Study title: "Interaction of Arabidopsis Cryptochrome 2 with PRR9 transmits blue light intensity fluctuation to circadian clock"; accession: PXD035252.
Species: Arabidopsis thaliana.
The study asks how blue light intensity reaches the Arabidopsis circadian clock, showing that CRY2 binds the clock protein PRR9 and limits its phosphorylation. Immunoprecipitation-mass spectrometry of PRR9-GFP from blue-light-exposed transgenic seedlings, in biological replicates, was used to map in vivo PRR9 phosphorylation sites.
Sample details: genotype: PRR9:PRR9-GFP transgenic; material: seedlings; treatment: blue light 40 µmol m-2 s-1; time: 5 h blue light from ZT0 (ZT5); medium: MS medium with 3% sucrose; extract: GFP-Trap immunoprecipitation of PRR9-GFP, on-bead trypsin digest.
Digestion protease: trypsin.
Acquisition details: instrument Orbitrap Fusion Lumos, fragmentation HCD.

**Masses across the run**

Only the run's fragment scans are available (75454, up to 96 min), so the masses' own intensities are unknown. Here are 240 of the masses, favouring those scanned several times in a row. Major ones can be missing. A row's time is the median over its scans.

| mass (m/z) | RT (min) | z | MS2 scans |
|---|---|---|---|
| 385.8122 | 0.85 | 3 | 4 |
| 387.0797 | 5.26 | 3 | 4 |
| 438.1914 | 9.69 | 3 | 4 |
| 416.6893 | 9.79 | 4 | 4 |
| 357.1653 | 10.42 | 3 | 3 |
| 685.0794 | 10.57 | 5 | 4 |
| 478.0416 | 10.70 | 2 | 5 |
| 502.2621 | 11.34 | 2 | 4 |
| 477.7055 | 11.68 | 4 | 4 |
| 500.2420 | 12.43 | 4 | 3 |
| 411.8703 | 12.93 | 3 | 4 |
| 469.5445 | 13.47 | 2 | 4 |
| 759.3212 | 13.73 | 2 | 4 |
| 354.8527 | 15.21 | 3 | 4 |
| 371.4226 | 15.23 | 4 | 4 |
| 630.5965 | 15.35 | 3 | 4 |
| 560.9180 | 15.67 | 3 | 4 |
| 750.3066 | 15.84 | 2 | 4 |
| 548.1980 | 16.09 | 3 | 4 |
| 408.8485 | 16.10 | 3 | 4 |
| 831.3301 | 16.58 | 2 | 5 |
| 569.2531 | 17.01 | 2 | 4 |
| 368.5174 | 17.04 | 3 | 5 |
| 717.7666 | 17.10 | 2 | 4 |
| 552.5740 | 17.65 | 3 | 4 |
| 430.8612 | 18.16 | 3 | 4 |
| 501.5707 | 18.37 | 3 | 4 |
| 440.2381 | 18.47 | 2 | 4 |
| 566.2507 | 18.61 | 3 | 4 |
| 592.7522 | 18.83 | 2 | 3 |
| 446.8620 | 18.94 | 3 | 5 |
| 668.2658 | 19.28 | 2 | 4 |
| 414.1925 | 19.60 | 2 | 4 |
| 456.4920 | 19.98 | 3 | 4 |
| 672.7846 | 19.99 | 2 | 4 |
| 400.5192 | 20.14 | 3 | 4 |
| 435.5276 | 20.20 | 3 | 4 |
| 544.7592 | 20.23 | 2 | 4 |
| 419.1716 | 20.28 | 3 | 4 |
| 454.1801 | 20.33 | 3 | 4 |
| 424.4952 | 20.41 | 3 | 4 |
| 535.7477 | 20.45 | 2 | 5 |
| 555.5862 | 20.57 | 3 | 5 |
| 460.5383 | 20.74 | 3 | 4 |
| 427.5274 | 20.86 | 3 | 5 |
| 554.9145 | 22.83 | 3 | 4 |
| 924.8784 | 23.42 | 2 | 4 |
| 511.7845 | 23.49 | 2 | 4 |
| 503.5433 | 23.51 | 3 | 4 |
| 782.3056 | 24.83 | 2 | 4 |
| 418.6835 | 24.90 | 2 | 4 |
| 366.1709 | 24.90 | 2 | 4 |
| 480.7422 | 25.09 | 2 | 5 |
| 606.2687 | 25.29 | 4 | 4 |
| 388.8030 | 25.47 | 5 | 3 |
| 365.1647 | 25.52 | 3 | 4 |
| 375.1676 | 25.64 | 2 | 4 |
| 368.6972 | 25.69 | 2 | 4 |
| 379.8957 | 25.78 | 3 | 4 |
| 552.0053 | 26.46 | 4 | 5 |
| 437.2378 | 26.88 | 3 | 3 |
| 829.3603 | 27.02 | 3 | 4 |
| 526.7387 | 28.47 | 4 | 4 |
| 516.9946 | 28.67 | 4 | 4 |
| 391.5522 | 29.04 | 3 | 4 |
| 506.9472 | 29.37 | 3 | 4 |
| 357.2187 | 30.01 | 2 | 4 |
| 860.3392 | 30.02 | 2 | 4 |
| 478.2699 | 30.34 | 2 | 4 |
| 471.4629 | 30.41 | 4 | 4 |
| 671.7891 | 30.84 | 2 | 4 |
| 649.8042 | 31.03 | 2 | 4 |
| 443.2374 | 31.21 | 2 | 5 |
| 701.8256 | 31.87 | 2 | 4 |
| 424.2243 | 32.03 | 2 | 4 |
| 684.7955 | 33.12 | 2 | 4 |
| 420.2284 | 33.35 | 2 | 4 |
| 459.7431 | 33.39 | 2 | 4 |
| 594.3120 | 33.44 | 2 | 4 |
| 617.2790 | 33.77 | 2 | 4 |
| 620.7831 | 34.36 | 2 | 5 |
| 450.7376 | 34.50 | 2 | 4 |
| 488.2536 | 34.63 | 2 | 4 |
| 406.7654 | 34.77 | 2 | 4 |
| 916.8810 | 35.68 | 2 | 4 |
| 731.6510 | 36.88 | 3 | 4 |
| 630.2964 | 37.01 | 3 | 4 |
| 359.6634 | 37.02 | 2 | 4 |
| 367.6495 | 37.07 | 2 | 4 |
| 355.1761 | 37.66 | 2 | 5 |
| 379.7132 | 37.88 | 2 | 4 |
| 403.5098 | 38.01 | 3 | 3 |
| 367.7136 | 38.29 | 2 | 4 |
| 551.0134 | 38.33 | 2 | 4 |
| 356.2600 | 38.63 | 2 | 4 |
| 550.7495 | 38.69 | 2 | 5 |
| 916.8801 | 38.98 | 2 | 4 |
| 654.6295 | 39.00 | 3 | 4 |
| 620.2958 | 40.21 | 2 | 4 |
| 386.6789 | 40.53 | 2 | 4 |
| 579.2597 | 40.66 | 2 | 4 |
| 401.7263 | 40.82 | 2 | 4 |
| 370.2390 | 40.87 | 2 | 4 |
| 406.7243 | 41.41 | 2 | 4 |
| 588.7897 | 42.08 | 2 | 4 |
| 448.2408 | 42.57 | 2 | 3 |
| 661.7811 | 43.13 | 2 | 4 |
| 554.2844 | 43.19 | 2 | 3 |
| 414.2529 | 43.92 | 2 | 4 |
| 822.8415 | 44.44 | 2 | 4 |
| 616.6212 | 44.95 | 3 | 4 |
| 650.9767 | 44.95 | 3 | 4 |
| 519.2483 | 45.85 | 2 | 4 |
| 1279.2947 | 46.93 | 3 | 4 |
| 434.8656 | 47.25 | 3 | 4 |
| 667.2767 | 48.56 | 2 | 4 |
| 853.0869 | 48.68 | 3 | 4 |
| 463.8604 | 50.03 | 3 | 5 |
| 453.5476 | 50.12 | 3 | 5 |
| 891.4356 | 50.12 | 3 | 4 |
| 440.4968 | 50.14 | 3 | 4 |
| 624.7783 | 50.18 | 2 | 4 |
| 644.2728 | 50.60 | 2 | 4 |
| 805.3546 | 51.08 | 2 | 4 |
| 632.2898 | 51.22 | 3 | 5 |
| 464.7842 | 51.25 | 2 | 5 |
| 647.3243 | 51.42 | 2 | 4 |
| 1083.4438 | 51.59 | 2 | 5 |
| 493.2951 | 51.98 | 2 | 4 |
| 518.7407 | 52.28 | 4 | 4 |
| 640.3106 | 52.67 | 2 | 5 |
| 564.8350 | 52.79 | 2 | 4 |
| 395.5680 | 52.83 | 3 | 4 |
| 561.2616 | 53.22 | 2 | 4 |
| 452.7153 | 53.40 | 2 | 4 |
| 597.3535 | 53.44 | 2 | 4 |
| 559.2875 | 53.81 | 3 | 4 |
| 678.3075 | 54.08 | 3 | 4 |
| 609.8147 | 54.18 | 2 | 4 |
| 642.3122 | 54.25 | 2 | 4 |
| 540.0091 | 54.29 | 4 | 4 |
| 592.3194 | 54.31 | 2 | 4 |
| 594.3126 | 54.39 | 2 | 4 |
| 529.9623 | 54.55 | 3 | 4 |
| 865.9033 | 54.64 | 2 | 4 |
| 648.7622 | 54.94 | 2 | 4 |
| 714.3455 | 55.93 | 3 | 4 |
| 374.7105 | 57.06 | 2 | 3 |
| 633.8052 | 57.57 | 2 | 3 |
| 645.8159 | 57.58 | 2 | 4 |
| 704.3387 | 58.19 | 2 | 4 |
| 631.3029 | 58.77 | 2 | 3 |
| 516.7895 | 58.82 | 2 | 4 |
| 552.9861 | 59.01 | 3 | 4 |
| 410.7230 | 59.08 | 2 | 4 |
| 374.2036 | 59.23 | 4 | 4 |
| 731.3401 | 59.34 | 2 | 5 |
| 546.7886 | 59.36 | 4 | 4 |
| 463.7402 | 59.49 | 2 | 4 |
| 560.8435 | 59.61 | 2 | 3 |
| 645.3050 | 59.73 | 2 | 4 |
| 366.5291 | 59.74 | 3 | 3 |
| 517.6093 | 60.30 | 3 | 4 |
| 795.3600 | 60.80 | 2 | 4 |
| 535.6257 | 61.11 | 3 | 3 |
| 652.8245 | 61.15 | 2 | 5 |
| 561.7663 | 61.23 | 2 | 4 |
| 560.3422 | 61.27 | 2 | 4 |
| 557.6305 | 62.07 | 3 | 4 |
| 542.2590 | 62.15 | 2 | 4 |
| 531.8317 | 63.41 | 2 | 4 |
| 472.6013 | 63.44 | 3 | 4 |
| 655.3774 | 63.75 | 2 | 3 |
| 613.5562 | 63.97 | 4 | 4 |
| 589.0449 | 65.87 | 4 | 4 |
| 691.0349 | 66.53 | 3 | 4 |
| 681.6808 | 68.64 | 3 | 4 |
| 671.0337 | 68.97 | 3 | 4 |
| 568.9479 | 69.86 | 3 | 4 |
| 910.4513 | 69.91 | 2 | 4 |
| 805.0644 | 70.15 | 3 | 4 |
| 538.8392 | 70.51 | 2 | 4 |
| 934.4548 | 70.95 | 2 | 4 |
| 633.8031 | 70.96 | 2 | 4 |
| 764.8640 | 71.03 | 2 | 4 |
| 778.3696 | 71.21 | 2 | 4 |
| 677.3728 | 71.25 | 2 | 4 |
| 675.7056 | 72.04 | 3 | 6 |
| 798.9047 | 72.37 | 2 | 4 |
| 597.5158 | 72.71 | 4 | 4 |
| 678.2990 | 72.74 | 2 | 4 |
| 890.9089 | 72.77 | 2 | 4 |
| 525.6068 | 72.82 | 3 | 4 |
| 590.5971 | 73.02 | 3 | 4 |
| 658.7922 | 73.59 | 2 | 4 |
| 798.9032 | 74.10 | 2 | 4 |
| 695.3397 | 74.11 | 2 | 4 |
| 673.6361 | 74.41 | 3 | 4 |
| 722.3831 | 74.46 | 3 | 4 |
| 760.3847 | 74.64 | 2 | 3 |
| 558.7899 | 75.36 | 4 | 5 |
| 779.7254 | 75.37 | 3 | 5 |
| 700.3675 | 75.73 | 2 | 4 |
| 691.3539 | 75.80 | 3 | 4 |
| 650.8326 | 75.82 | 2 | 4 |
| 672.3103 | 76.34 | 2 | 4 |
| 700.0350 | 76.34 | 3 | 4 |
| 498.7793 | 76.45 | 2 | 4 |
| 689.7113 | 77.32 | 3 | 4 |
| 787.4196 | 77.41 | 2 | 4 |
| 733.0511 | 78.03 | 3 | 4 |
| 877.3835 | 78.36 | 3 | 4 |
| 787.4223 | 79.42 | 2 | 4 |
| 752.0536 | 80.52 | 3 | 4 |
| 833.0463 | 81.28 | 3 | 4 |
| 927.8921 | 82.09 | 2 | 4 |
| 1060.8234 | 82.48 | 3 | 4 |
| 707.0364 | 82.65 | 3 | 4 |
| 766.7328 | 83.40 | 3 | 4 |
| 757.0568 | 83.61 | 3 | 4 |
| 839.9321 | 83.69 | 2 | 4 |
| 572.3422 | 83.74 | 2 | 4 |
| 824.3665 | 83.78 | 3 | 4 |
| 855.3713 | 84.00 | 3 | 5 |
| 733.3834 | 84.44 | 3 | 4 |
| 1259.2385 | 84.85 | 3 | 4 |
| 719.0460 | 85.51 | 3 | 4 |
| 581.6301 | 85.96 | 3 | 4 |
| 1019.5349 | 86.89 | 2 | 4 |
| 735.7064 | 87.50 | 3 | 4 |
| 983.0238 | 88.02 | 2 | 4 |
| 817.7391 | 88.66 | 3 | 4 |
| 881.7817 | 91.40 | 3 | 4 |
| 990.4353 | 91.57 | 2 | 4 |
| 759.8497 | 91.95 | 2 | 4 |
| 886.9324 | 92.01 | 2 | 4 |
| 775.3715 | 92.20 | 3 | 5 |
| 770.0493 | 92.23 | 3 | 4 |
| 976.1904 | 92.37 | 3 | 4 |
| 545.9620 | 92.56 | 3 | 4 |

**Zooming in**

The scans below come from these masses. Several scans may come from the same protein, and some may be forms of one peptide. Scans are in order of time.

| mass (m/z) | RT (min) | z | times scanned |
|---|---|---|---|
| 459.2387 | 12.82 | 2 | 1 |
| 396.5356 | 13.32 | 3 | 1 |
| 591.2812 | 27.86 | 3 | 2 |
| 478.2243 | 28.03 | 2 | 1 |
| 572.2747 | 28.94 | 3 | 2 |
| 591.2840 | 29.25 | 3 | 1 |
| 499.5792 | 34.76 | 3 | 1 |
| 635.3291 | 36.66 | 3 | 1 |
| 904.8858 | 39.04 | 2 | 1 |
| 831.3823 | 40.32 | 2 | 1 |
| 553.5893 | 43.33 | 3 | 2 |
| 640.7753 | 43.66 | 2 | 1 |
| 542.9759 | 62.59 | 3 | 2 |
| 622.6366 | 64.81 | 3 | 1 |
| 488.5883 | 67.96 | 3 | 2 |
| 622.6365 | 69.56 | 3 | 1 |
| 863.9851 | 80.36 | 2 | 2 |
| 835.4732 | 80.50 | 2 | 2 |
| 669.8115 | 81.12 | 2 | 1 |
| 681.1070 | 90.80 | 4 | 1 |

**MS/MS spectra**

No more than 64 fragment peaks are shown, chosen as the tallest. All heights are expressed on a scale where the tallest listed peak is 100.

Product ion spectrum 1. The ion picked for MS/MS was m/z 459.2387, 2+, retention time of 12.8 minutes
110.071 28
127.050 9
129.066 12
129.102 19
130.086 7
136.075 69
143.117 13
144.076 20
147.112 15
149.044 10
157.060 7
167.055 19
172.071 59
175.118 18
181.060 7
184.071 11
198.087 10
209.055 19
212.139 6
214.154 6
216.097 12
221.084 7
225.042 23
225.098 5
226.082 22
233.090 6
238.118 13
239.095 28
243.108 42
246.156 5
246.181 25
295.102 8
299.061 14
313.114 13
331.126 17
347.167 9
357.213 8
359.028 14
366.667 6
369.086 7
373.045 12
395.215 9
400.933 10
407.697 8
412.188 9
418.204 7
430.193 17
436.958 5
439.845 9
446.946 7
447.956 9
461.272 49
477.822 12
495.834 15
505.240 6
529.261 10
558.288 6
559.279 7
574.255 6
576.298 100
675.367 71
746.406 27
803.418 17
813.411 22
Candidate: NGAVDSQVK, probability 0.99
From: Large ribosomal subunit protein uL2cz/uL2cy (rpl2-A, P56791)
Assignments:
int GA 129.066
y1-18 129.102
y1-17 130.086
a2 144.076
y1 147.112
b2 172.071
int SQ-18 198.087
int SQ 216.097
b3-18 225.098
b3-17 226.082
b3 243.108
y2 246.181
int DSQ-18 313.114
int DSQ 331.126
y3-17 357.213
int VDSQ 430.193
y4 461.272
y5-18 558.288
y5 576.298
y6 675.367
y7 746.406
y8 803.418

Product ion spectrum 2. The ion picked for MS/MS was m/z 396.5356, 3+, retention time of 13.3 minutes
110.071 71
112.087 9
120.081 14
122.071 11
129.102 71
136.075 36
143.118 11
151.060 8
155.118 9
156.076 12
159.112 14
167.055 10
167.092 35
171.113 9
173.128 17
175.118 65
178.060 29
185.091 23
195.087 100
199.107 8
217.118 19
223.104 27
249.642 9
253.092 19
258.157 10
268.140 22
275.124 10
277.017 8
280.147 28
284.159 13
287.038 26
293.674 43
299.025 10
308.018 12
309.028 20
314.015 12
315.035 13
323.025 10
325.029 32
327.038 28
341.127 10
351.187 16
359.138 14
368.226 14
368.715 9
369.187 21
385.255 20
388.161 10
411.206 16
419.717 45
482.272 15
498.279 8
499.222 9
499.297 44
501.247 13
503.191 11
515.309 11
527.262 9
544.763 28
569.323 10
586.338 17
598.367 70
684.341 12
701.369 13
Candidate: VSYHDAPSRR, probability 0.99
From: F10A5.22 (Q9LQZ9)
Assignments:
immonium H 110.071
immonium R-17 112.087
immonium Y 136.075
a2 159.112
y1 175.118
y4-17^2 249.642
y4^2 258.157
y7^3 280.147
y5^2 293.674
y6^2 351.187
int SYH 388.161
y7-17^2 411.206
y7^2 419.717
y4-17 498.279
y8^2 501.247
int SYHD 503.191
y9^2 544.763
y5 586.338
y6-17 684.341
y6 701.369

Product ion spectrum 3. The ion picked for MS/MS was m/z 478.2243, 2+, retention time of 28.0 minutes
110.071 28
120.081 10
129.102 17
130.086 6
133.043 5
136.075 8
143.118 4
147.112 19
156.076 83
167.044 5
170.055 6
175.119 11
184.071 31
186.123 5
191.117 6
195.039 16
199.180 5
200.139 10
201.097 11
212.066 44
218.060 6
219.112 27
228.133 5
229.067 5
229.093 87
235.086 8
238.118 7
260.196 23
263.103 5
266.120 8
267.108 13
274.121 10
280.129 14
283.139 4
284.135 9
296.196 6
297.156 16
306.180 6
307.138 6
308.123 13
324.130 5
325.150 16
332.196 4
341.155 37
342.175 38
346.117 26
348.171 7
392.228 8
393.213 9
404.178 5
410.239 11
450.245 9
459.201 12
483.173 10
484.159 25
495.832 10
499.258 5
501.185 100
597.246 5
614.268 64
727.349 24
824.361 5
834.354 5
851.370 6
Candidate: NNLIC(cam)GQH, probability 0.99
From: Large ribosomal subunit protein uL2cz/uL2cy (rpl2-A, P56791)
Assignments:
immonium H 110.071
immonium C(cam) 133.043
y1 156.076
int NL-28 200.139
a2 201.097
b2-17 212.066
int C(cam)G 218.060
int NL 228.133
b2 229.093
y2-17 267.108
int IC(cam) 274.121
y2 284.135
y3-17 324.130
b3-17 325.150
y3 341.155
b3 342.175
int C(cam)GQ 346.117
int IC(cam)GQ 459.201
y4-18 483.173
y4-17 484.159
y4 501.185
y5-17 597.246
y5 614.268
y6 727.349
y7-17 824.361

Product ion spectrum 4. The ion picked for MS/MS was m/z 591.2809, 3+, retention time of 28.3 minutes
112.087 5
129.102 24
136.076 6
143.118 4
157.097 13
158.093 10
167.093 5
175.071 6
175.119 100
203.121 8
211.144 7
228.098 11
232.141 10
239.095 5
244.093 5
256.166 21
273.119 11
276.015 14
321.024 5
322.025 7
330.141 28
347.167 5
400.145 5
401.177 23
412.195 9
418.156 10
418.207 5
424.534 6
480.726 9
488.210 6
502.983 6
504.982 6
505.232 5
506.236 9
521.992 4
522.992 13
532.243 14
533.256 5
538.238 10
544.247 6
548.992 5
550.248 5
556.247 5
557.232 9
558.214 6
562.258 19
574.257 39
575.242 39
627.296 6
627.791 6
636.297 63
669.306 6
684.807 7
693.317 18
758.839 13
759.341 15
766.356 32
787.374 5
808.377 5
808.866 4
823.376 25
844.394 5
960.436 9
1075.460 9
Candidate: GVVMNPVDH(cam)PHGGGEGR, probability 0.50 / GVVMNPVDHPH(cam)GGGEGR, probability 0.15
The fragments leave the site open.
From: Large ribosomal subunit protein uL2cz/uL2cy (rpl2-A, P56791), if the peptide is right
Assignments, taking the likeliest candidate:
immonium R-17 112.087
a2 129.102
b2 157.097
y1-17 158.093
y1 175.119
y2 232.141
int GGE 244.093
b3 256.166
y4-17 401.177
y4 418.207
y9^2 480.726
int PVDH(cam) 506.236
y6 532.243
y10^2 538.238
y12-18^2 627.296
y12-17^2 627.791
y12^2 636.297
y7 669.306
y13-17^2 684.807
y13^2 693.317
y14^2 758.839
y14^2+i 759.341
y8 766.356
y15^2 808.377
y9 960.436
y10 1075.460

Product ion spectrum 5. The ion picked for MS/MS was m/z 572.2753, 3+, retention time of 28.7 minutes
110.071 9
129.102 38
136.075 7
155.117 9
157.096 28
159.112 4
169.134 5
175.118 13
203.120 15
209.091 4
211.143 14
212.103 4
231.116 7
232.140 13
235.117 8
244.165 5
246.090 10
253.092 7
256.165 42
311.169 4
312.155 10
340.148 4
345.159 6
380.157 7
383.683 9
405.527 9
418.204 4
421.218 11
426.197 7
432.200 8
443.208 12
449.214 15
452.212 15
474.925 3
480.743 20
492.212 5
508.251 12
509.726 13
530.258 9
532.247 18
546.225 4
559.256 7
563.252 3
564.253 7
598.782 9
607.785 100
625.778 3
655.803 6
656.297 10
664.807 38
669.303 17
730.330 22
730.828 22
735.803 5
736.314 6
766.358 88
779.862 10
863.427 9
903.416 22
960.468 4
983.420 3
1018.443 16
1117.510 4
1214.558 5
Candidate: GVVMNPVDHPHGGGEGR, probability 0.99
From: Large ribosomal subunit protein uL2cz/uL2cy (rpl2-A, P56791)
Assignments:
immonium H 110.071
a2 129.102
b2 157.096
y1 175.118
int VM-28 203.120
int NP 212.103
int VM 231.116
y2 232.140
int HP 235.117
int MN 246.090
int DH 253.092
b3 256.165
int NPV 311.169
int PVD 312.155
int VMN 345.159
y8^2 383.683
y4 418.204
int NPVD 426.197
y9-18^2 443.208
int PVDH 449.214
y9^2 452.212
y10^2 509.726
y6 532.247
y11^2 559.256
y12-18^2 598.782
y12^2 607.785
y13-18^2 655.803
y13-17^2 656.297
y13^2 664.807
y7 669.303
y14^2 730.330
y14^2+i 730.828
y8 766.358
y15^2 779.862
y9 903.416
y10 1018.443
y11 1117.510
y12 1214.558

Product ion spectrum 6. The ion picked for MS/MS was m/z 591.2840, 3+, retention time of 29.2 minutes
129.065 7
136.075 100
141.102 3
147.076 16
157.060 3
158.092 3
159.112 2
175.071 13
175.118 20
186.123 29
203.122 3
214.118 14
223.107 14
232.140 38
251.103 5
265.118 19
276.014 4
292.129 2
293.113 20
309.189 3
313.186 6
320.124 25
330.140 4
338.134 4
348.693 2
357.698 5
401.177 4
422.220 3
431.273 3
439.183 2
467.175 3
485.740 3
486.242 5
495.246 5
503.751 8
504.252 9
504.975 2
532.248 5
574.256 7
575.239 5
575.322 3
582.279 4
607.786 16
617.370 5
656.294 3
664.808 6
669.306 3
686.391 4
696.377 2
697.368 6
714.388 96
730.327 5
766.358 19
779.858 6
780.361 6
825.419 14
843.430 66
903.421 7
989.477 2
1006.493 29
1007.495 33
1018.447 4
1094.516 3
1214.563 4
Compared with scan 5, this peptide measures about 57.03 Da heavier. Recurring here: scan 5's y8, y9, y10, y12, y12^2, y13^2, y14^2 and y15^2. Moved by the same mass: that scan's b2 to 214.118, b3 to 313.186.
Candidate: (cam)-GVVMNPVDHPHGGGEGR, probability 0.70
From: Large ribosomal subunit protein uL2cz/uL2cy (rpl2-A, P56791), if the peptide is right
Assignments:
y1-17 158.092
y1 175.118
a2 186.123
b2 214.118
y2 232.140
b3 313.186
y4-17 401.177
y6 532.248
y12^2 607.786
y13-17^2 656.294
y13^2 664.808
y7 669.306
y14^2 730.327
y8 766.358
y15^2 779.858
y15^2+i 780.361
y9 903.421
y10 1018.447
y12 1214.563

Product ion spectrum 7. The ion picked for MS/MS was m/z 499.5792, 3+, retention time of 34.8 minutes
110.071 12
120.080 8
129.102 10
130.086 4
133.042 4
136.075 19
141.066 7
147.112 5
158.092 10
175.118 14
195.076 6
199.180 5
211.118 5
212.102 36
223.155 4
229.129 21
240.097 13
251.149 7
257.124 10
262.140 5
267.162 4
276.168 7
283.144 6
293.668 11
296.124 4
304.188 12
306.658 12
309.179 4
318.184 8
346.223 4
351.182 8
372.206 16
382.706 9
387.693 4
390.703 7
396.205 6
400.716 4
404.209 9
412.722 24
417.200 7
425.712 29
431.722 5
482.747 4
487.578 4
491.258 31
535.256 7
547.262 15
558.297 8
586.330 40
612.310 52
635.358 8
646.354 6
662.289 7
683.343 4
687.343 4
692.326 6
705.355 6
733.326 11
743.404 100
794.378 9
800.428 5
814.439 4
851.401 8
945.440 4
Candidate: ILRDHEADGWER, probability 0.90
From: Zinc finger CCCH domain-containing protein 4 (At1g07360, Q9LNV5) (or a close relative)
Assignments:
immonium H 110.071
y1-17 158.092
y1 175.118
a2 199.180
b5-18^2 309.179
b5^2 318.184
b6^2 382.706
y4 547.262
b5 635.358
y5 662.289
y11^2 692.326
y6 733.326

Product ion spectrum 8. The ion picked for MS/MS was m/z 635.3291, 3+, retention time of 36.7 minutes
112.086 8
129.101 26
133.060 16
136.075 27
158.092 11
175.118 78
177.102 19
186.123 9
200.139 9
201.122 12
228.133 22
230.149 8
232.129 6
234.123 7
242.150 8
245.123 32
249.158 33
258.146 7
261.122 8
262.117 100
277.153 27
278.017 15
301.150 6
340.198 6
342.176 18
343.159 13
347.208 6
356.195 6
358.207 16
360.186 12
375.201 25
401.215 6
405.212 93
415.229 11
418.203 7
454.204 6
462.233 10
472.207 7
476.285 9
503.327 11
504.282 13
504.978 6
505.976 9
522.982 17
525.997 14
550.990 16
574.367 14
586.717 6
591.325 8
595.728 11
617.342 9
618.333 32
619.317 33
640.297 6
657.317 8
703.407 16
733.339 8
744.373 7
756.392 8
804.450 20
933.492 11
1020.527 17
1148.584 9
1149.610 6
Candidate: GKDVQEVQSETEATVKR, probability 0.99
From: Alpha,alpha-trehalose-phosphate synthase [UDP-forming] 5 (TPS5, O23617)
Assignments:
immonium R-17 112.086
y1-17 158.092
y1 175.118
b2 186.123
b3 301.150
int DVQ 343.159
y4 503.327
y5 574.367
b6-17 640.297
b6 657.317
y6 703.407
y13-17^2 744.373
b7 756.392
y7 804.450
y8 933.492
y9 1020.527
y10 1148.584

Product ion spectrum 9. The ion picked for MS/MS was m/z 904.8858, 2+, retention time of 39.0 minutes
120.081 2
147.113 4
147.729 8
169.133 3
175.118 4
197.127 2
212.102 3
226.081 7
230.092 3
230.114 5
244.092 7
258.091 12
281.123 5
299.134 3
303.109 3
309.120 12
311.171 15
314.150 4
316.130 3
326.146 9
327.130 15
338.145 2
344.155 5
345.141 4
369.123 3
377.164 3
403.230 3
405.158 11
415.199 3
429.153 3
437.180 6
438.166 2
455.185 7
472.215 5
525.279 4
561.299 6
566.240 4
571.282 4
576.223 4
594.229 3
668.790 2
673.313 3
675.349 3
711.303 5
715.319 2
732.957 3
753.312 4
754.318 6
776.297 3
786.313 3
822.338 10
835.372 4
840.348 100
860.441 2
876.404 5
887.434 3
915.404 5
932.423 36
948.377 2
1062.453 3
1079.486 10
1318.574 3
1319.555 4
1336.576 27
Candidate: ENTQPC(cam)FPC(cam)NGTGAQK, probability 0.99
From: Protein disulfide-isomerase LQY1, chloroplastic (LQY1, Q8GSJ6)
Assignments:
immonium F 120.081
y1 147.113
int TGA-18 212.102
b2-18 226.081
int TGA 230.114
b2 244.092
int NTQ-18 326.146
b3-18 327.130
int NTQ 344.155
b3 345.141
y4 403.230
int PC(cam)F 405.158
int PC(cam)NG 429.153
b4-18 455.185
y6 561.299
y12^2 668.790
y8 835.372
y9-17 915.404
y9 932.423
y10 1079.486
y12-18 1318.574
y12-17 1319.555
y12 1336.576

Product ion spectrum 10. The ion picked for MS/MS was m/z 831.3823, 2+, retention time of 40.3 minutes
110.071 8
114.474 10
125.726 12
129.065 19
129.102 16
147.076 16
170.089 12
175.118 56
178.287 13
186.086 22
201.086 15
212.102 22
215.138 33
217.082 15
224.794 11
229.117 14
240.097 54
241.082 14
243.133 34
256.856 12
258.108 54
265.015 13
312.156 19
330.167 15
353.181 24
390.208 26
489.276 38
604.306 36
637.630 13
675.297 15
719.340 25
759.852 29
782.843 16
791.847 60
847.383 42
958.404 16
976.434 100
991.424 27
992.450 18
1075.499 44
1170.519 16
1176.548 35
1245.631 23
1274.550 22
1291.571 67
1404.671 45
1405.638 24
Candidate: EQIDTVEQDDVSQR, probability 0.99
From: Alpha,alpha-trehalose-phosphate synthase [UDP-forming] 5 (TPS5, O23617)
Assignments:
y1 175.118
int DT 217.082
int ID 229.117
b2-18 240.097
b2-17 241.082
b2 258.108
int IDT-18 312.156
int IDT 330.167
b3-18 353.181
y3 390.208
y4 489.276
y5 604.306
y6 719.340
y7 847.383
y8 976.434
y9 1075.499
y10 1176.548
y11-17 1274.550
y11 1291.571
y12 1404.671

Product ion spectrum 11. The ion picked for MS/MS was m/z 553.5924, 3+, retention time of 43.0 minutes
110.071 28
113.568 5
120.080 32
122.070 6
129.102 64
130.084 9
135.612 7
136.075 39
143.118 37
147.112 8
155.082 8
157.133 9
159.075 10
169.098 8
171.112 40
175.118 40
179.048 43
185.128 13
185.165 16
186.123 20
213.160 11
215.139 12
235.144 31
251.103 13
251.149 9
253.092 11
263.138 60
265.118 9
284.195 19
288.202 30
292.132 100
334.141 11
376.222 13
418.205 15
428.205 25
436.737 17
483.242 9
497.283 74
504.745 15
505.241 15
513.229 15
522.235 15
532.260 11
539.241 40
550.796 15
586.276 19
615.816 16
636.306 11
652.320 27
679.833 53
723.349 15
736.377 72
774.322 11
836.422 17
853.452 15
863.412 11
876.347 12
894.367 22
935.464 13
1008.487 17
Candidate: HLC(cam)QLIENC(cam)NTEK, probability 0.90
From: Protease Do-like 10, mitochondrial (DEGP10, Q9FIV6)
Assignments:
immonium H 110.071
y1-18 129.102
y1-17 130.084
y1 147.112
b2 251.149
b8^2 504.745
b4 539.241
b5 652.320
y7-18 876.347
y7 894.367
b8 1008.487

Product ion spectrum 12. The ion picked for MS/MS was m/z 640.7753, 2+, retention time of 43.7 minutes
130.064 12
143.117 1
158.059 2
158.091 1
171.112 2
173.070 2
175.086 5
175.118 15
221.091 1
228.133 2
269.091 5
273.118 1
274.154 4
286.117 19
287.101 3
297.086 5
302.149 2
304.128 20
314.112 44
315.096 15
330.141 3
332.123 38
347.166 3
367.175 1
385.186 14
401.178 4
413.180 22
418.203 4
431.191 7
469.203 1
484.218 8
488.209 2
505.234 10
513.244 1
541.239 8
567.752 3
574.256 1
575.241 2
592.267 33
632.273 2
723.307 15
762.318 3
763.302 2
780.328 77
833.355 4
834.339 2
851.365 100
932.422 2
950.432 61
Candidate: unknown

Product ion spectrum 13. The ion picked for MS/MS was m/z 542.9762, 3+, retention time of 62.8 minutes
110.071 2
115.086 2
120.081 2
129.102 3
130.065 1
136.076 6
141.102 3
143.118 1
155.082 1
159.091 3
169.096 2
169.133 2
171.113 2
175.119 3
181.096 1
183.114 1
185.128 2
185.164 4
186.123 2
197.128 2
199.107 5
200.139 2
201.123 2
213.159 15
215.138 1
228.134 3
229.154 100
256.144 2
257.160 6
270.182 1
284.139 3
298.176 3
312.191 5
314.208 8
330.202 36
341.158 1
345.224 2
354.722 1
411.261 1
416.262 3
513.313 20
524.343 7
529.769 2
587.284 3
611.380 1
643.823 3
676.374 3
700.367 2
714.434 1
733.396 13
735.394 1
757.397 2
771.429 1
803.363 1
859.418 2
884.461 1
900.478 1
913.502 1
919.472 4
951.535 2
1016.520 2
Candidate: (cam)-KKPVTPWGYPALGR, probability 0.65
From: Large ribosomal subunit protein uL2cz/uL2cy (rpl2-A, P56791), if the peptide is right
Assignments:
immonium Y 136.076
immonium W 159.091
y1 175.119
b1 186.123
y5^2 257.160
int PVT 298.176
int PWG 341.158
y3 345.224
b6^2 354.722
y4 416.262
y5 513.313
b5 611.380
y6 676.374
y7 733.396
y8 919.472
b8 951.535
y9 1016.520

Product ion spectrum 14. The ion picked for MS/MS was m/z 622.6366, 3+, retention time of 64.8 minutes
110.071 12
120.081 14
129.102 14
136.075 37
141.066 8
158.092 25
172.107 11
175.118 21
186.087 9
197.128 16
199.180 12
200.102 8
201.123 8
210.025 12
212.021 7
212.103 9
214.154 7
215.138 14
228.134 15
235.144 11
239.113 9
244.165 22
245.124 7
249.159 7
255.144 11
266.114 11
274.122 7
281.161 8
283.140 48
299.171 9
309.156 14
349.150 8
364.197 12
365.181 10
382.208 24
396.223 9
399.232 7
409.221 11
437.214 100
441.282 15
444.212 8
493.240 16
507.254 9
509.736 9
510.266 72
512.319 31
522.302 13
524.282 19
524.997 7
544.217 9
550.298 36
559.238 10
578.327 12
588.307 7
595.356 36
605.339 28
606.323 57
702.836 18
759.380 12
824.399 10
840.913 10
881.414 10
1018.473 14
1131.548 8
Candidate: NAYIC(cam)LIH(cam)YGDGEKR, probability 0.45 / NAYIC(cam)LIHYGDGE(cam)KR, probability 0.15 / NAYIC(cam)LIHYGD(cam)GEKR, probability 0.10
The fragments leave the site open.
From: Large ribosomal subunit protein uL2cz/uL2cy (rpl2-A, P56791), if the peptide is right
Assignments, taking the likeliest candidate:
immonium H 110.071
immonium Y 136.075
a2 158.092
y1 175.118
b2 186.087
b3 349.150
y8^2 509.736
y11^2 702.836
y12^2 759.380
y7 824.399
y13^2 840.913
y8 1018.473
y9 1131.548

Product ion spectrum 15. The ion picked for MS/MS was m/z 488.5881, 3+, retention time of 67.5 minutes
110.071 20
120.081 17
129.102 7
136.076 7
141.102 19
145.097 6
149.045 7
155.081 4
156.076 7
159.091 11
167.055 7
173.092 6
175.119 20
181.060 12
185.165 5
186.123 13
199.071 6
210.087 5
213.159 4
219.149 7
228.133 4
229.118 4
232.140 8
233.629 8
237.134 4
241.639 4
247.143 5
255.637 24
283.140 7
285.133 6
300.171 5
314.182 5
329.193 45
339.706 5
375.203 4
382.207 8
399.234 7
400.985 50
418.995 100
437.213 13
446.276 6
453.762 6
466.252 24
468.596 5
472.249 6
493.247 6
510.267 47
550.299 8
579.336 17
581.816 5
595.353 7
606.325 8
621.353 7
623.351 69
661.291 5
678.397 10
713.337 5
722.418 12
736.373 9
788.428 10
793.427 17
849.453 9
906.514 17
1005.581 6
Candidate: ATEAEILDKFGNR, probability 0.90
From: NAD(P)-binding Rossmann-fold superfamily protein (At5g15910, Q949S7)
Assignments:
immonium F 120.081
a2 145.097
b2-18 155.081
b2 173.092
y1 175.119
y4 493.247
y10^2 581.816
y5 621.353
y6 736.373
y7 849.453

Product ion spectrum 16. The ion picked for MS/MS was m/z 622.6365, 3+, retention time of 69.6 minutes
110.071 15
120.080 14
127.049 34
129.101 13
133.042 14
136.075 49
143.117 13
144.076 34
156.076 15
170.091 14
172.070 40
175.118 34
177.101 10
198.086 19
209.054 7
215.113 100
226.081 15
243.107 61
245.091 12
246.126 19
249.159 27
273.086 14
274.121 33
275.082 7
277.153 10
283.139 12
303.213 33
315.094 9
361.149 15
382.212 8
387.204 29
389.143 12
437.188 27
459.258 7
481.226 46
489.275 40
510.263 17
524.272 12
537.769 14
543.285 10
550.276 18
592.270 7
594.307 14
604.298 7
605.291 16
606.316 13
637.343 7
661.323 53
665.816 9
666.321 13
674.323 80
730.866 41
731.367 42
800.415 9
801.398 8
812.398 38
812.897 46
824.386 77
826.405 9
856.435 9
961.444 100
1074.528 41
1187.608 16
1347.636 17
Candidate: (cam)-NAYIC(cam)LIHYGDGEKR, probability 0.80
From: Large ribosomal subunit protein uL2cz/uL2cy (rpl2-A, P56791), if the peptide is right
Assignments:
immonium H 110.071
immonium C(cam) 133.042
immonium Y 136.075
a1 144.076
b1 172.070
y1 175.118
a2 215.113
b2-17 226.081
b2 243.107
int IC(cam)-28 246.126
int YI-28 249.159
int IC(cam) 274.121
int YI 277.153
y2 303.213
int IC(cam)L 387.204
b3-17 389.143
y8^2 481.226
y4 489.275
y9^2 537.769
y10^2 594.307
y5 604.298
y6 661.323
y11-17^2 665.816
y11-17^2+i 666.321
y11^2 674.323
y12^2 730.866
y12^2+i 731.367
y13^2 812.398
y13^2+i 812.897
y7 824.386
y8 961.444
y9 1074.528
y10 1187.608
y11 1347.636

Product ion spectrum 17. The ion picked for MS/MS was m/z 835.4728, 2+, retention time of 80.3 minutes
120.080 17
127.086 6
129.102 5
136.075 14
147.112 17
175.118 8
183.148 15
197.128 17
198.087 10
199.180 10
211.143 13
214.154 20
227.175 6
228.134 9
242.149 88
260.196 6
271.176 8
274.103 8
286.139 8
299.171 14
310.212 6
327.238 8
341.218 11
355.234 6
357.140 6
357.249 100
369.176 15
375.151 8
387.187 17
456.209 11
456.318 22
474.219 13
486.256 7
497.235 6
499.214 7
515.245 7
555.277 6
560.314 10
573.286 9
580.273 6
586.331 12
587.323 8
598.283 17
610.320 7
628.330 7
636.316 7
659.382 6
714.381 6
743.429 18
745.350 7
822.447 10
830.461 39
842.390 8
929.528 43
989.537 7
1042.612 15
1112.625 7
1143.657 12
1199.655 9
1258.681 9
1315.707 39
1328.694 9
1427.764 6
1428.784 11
Candidate: GAIIGDTIVSGTEVPIK, probability 0.99
From: Large ribosomal subunit protein uL2cz/uL2cy (rpl2-A, P56791)
Assignments:
y1-18 129.102
y1 147.112
int PI-28 183.148
int VP 197.128
int II-28 199.180
int PI 211.143
a3 214.154
int II 227.175
b3 242.149
y2 260.196
int GDT 274.103
int IGD 286.139
int VPI 310.212
a4 327.238
b4 355.234
y3 357.249
int SGTE 375.151
int IGDT 387.187
y4 456.318
b7-18 610.320
b7 628.330
y7 743.429
y8 830.461
y9 929.528
y10 1042.612
y11 1143.657
y12 1258.681
y13 1315.707
y14 1428.784

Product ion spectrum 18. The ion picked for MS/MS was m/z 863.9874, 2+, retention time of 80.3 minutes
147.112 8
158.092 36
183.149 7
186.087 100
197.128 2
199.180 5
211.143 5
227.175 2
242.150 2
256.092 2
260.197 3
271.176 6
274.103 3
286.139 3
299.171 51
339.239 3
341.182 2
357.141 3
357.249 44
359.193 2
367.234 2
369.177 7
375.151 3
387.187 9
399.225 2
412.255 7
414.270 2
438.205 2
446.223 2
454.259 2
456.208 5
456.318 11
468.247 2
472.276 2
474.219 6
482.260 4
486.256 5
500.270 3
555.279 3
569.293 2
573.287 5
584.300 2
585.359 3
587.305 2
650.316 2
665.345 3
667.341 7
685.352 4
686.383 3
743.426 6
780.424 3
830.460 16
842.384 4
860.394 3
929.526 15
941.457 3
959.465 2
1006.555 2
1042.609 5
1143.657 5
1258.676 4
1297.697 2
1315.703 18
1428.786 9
Candidate: (cam)-GAIIGDTIVSGTEVPIK, probability 0.40
From: Large ribosomal subunit protein uL2cz/uL2cy (rpl2-A, P56791), if the peptide is right
Assignments:
y1 147.112
a2 158.092
int PI-28 183.149
b2 186.087
int VP 197.128
int II-28 199.180
int PI 211.143
int II 227.175
int GDT-18 256.092
y2 260.197
a3 271.176
int GDT 274.103
int IGD 286.139
b3 299.171
y3-18 339.239
y3 357.249
int SGTE 375.151
int IGDT 387.187
int IIGD 399.225
b4 412.255
y4 456.318
b6 584.300
y5 585.359
b7-18 667.341
b7 685.352
y7 743.426
b8-18 780.424
y8 830.460
y9 929.526
y10 1042.609
y11 1143.657
y12 1258.676
y13-18 1297.697
y13 1315.703
y14 1428.786

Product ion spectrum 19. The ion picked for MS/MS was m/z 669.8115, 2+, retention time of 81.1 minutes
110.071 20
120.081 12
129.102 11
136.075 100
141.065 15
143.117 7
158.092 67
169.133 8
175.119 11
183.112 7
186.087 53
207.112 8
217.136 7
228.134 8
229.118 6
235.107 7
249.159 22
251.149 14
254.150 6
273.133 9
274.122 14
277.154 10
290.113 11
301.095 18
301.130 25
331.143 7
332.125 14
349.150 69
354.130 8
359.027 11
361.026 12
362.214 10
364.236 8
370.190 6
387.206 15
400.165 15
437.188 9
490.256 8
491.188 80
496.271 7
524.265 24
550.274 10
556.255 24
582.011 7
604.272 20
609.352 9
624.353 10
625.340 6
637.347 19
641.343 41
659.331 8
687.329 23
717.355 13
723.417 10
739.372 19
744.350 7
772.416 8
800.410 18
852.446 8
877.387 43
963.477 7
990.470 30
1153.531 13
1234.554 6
Candidate: NAYIC(cam)LIHYGD, probability 0.99
From: Large ribosomal subunit protein uL2cz/uL2cy (rpl2-A, P56791)
Assignments:
immonium H 110.071
immonium Y 136.075
a2 158.092
b2 186.087
int AY-28 207.112
int AY 235.107
int YI-28 249.159
int IH 251.149
int HY-28 273.133
int IC(cam) 274.122
int YI 277.154
int HY 301.130
b3-18 331.143
b3-17 332.125
b3 349.150
y3 354.130
int LIH 364.236
int IC(cam)L 387.206
int YIC(cam) 437.188
y4 491.188
int C(cam)LIH 524.265
y5 604.272
y6 717.355
y7 877.387
y8 990.470
y9 1153.531

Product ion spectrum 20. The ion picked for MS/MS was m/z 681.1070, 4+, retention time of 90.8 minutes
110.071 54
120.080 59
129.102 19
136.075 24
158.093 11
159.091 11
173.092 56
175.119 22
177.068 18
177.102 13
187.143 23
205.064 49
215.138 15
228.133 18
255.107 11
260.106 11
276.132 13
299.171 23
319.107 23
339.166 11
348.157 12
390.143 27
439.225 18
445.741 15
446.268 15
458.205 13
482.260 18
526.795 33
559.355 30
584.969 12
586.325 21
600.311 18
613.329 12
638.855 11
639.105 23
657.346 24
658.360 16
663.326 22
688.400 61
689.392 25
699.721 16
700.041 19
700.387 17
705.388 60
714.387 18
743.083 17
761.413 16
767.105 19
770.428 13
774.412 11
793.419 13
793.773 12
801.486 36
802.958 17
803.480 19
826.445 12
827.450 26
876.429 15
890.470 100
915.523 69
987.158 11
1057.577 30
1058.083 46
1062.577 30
Candidate: M(ox)GNALPLSADMPLGTAIHNIEITLGR, probability 0.90
From: a variant or close relative of Large ribosomal subunit protein uL2cz/uL2cy (rpl2-A, P56791)
Assignments:
immonium H 110.071
y1-17 158.093
y1 175.119
a2 177.068
b2 205.064
b3-64 255.107
int NAL 299.171
b3 319.107
b4 390.143
y4 446.268
y9^2 526.795
y5 559.355
y6 688.400
y7 801.486
y15^2 802.958
y8 915.523

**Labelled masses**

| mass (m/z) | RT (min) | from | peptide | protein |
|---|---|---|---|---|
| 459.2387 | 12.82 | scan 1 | NGAVDSQVK | rpl2-A |
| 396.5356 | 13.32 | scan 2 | VSYHDAPSRR | F10A5.22 (Q9LQZ9) |
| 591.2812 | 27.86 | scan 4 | GVVMNPVDH(cam)PHGGGEGR (only a guess) | rpl2-A, if the peptide is right |
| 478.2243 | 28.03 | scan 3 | NNLIC(cam)GQH | rpl2-A |
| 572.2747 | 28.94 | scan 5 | GVVMNPVDHPHGGGEGR | rpl2-A |
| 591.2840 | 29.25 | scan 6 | (cam)-GVVMNPVDHPHGGGEGR (uncertain) | rpl2-A, if the peptide is right |
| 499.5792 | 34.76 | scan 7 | ILRDHEADGWER | At1g07360 (or a close relative) |
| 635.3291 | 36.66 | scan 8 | GKDVQEVQSETEATVKR | TPS5 |
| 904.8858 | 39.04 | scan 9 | ENTQPC(cam)FPC(cam)NGTGAQK | LQY1 |
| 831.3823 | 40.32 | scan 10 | EQIDTVEQDDVSQR | TPS5 |
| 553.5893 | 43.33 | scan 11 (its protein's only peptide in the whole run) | HLC(cam)QLIENC(cam)NTEK | DEGP10 (rests on one peptide) |
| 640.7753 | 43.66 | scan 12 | unlabelled | - |
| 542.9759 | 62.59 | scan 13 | (cam)-KKPVTPWGYPALGR (uncertain) | rpl2-A, if the peptide is right |
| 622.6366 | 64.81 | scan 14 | NAYIC(cam)LIH(cam)YGDGEKR (only a guess) | rpl2-A, if the peptide is right |
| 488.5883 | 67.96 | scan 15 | ATEAEILDKFGNR | NAD(P)-binding Rossmann-fold superfamily protein (Q949S7) |
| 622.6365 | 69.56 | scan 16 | (cam)-NAYIC(cam)LIHYGDGEKR (uncertain) | rpl2-A, if the peptide is right |
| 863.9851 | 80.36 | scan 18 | (cam)-GAIIGDTIVSGTEVPIK (only a guess) | rpl2-A, if the peptide is right |
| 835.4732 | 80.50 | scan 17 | GAIIGDTIVSGTEVPIK | rpl2-A |
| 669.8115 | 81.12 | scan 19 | NAYIC(cam)LIHYGD | rpl2-A |
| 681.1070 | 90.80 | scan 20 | M(ox)GNALPLSADMPLGTAIHNIEITLGR | a variant or close relative of rpl2-A |

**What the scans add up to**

- Scans 1, 3, 5, 17, 19 and 20: 6 peptides of Large ribosomal subunit protein uL2cz/uL2cy (rpl2-A, P56791) or of its close relatives. Scans 4, 6, 13, 14, 16 and 18 may belong here too.
- Scans 8 and 10: 2 peptides of Alpha,alpha-trehalose-phosphate synthase [UDP-forming] 5 (TPS5, O23617). These scans cover residues 112-125 and 383-399 of its 862 residues.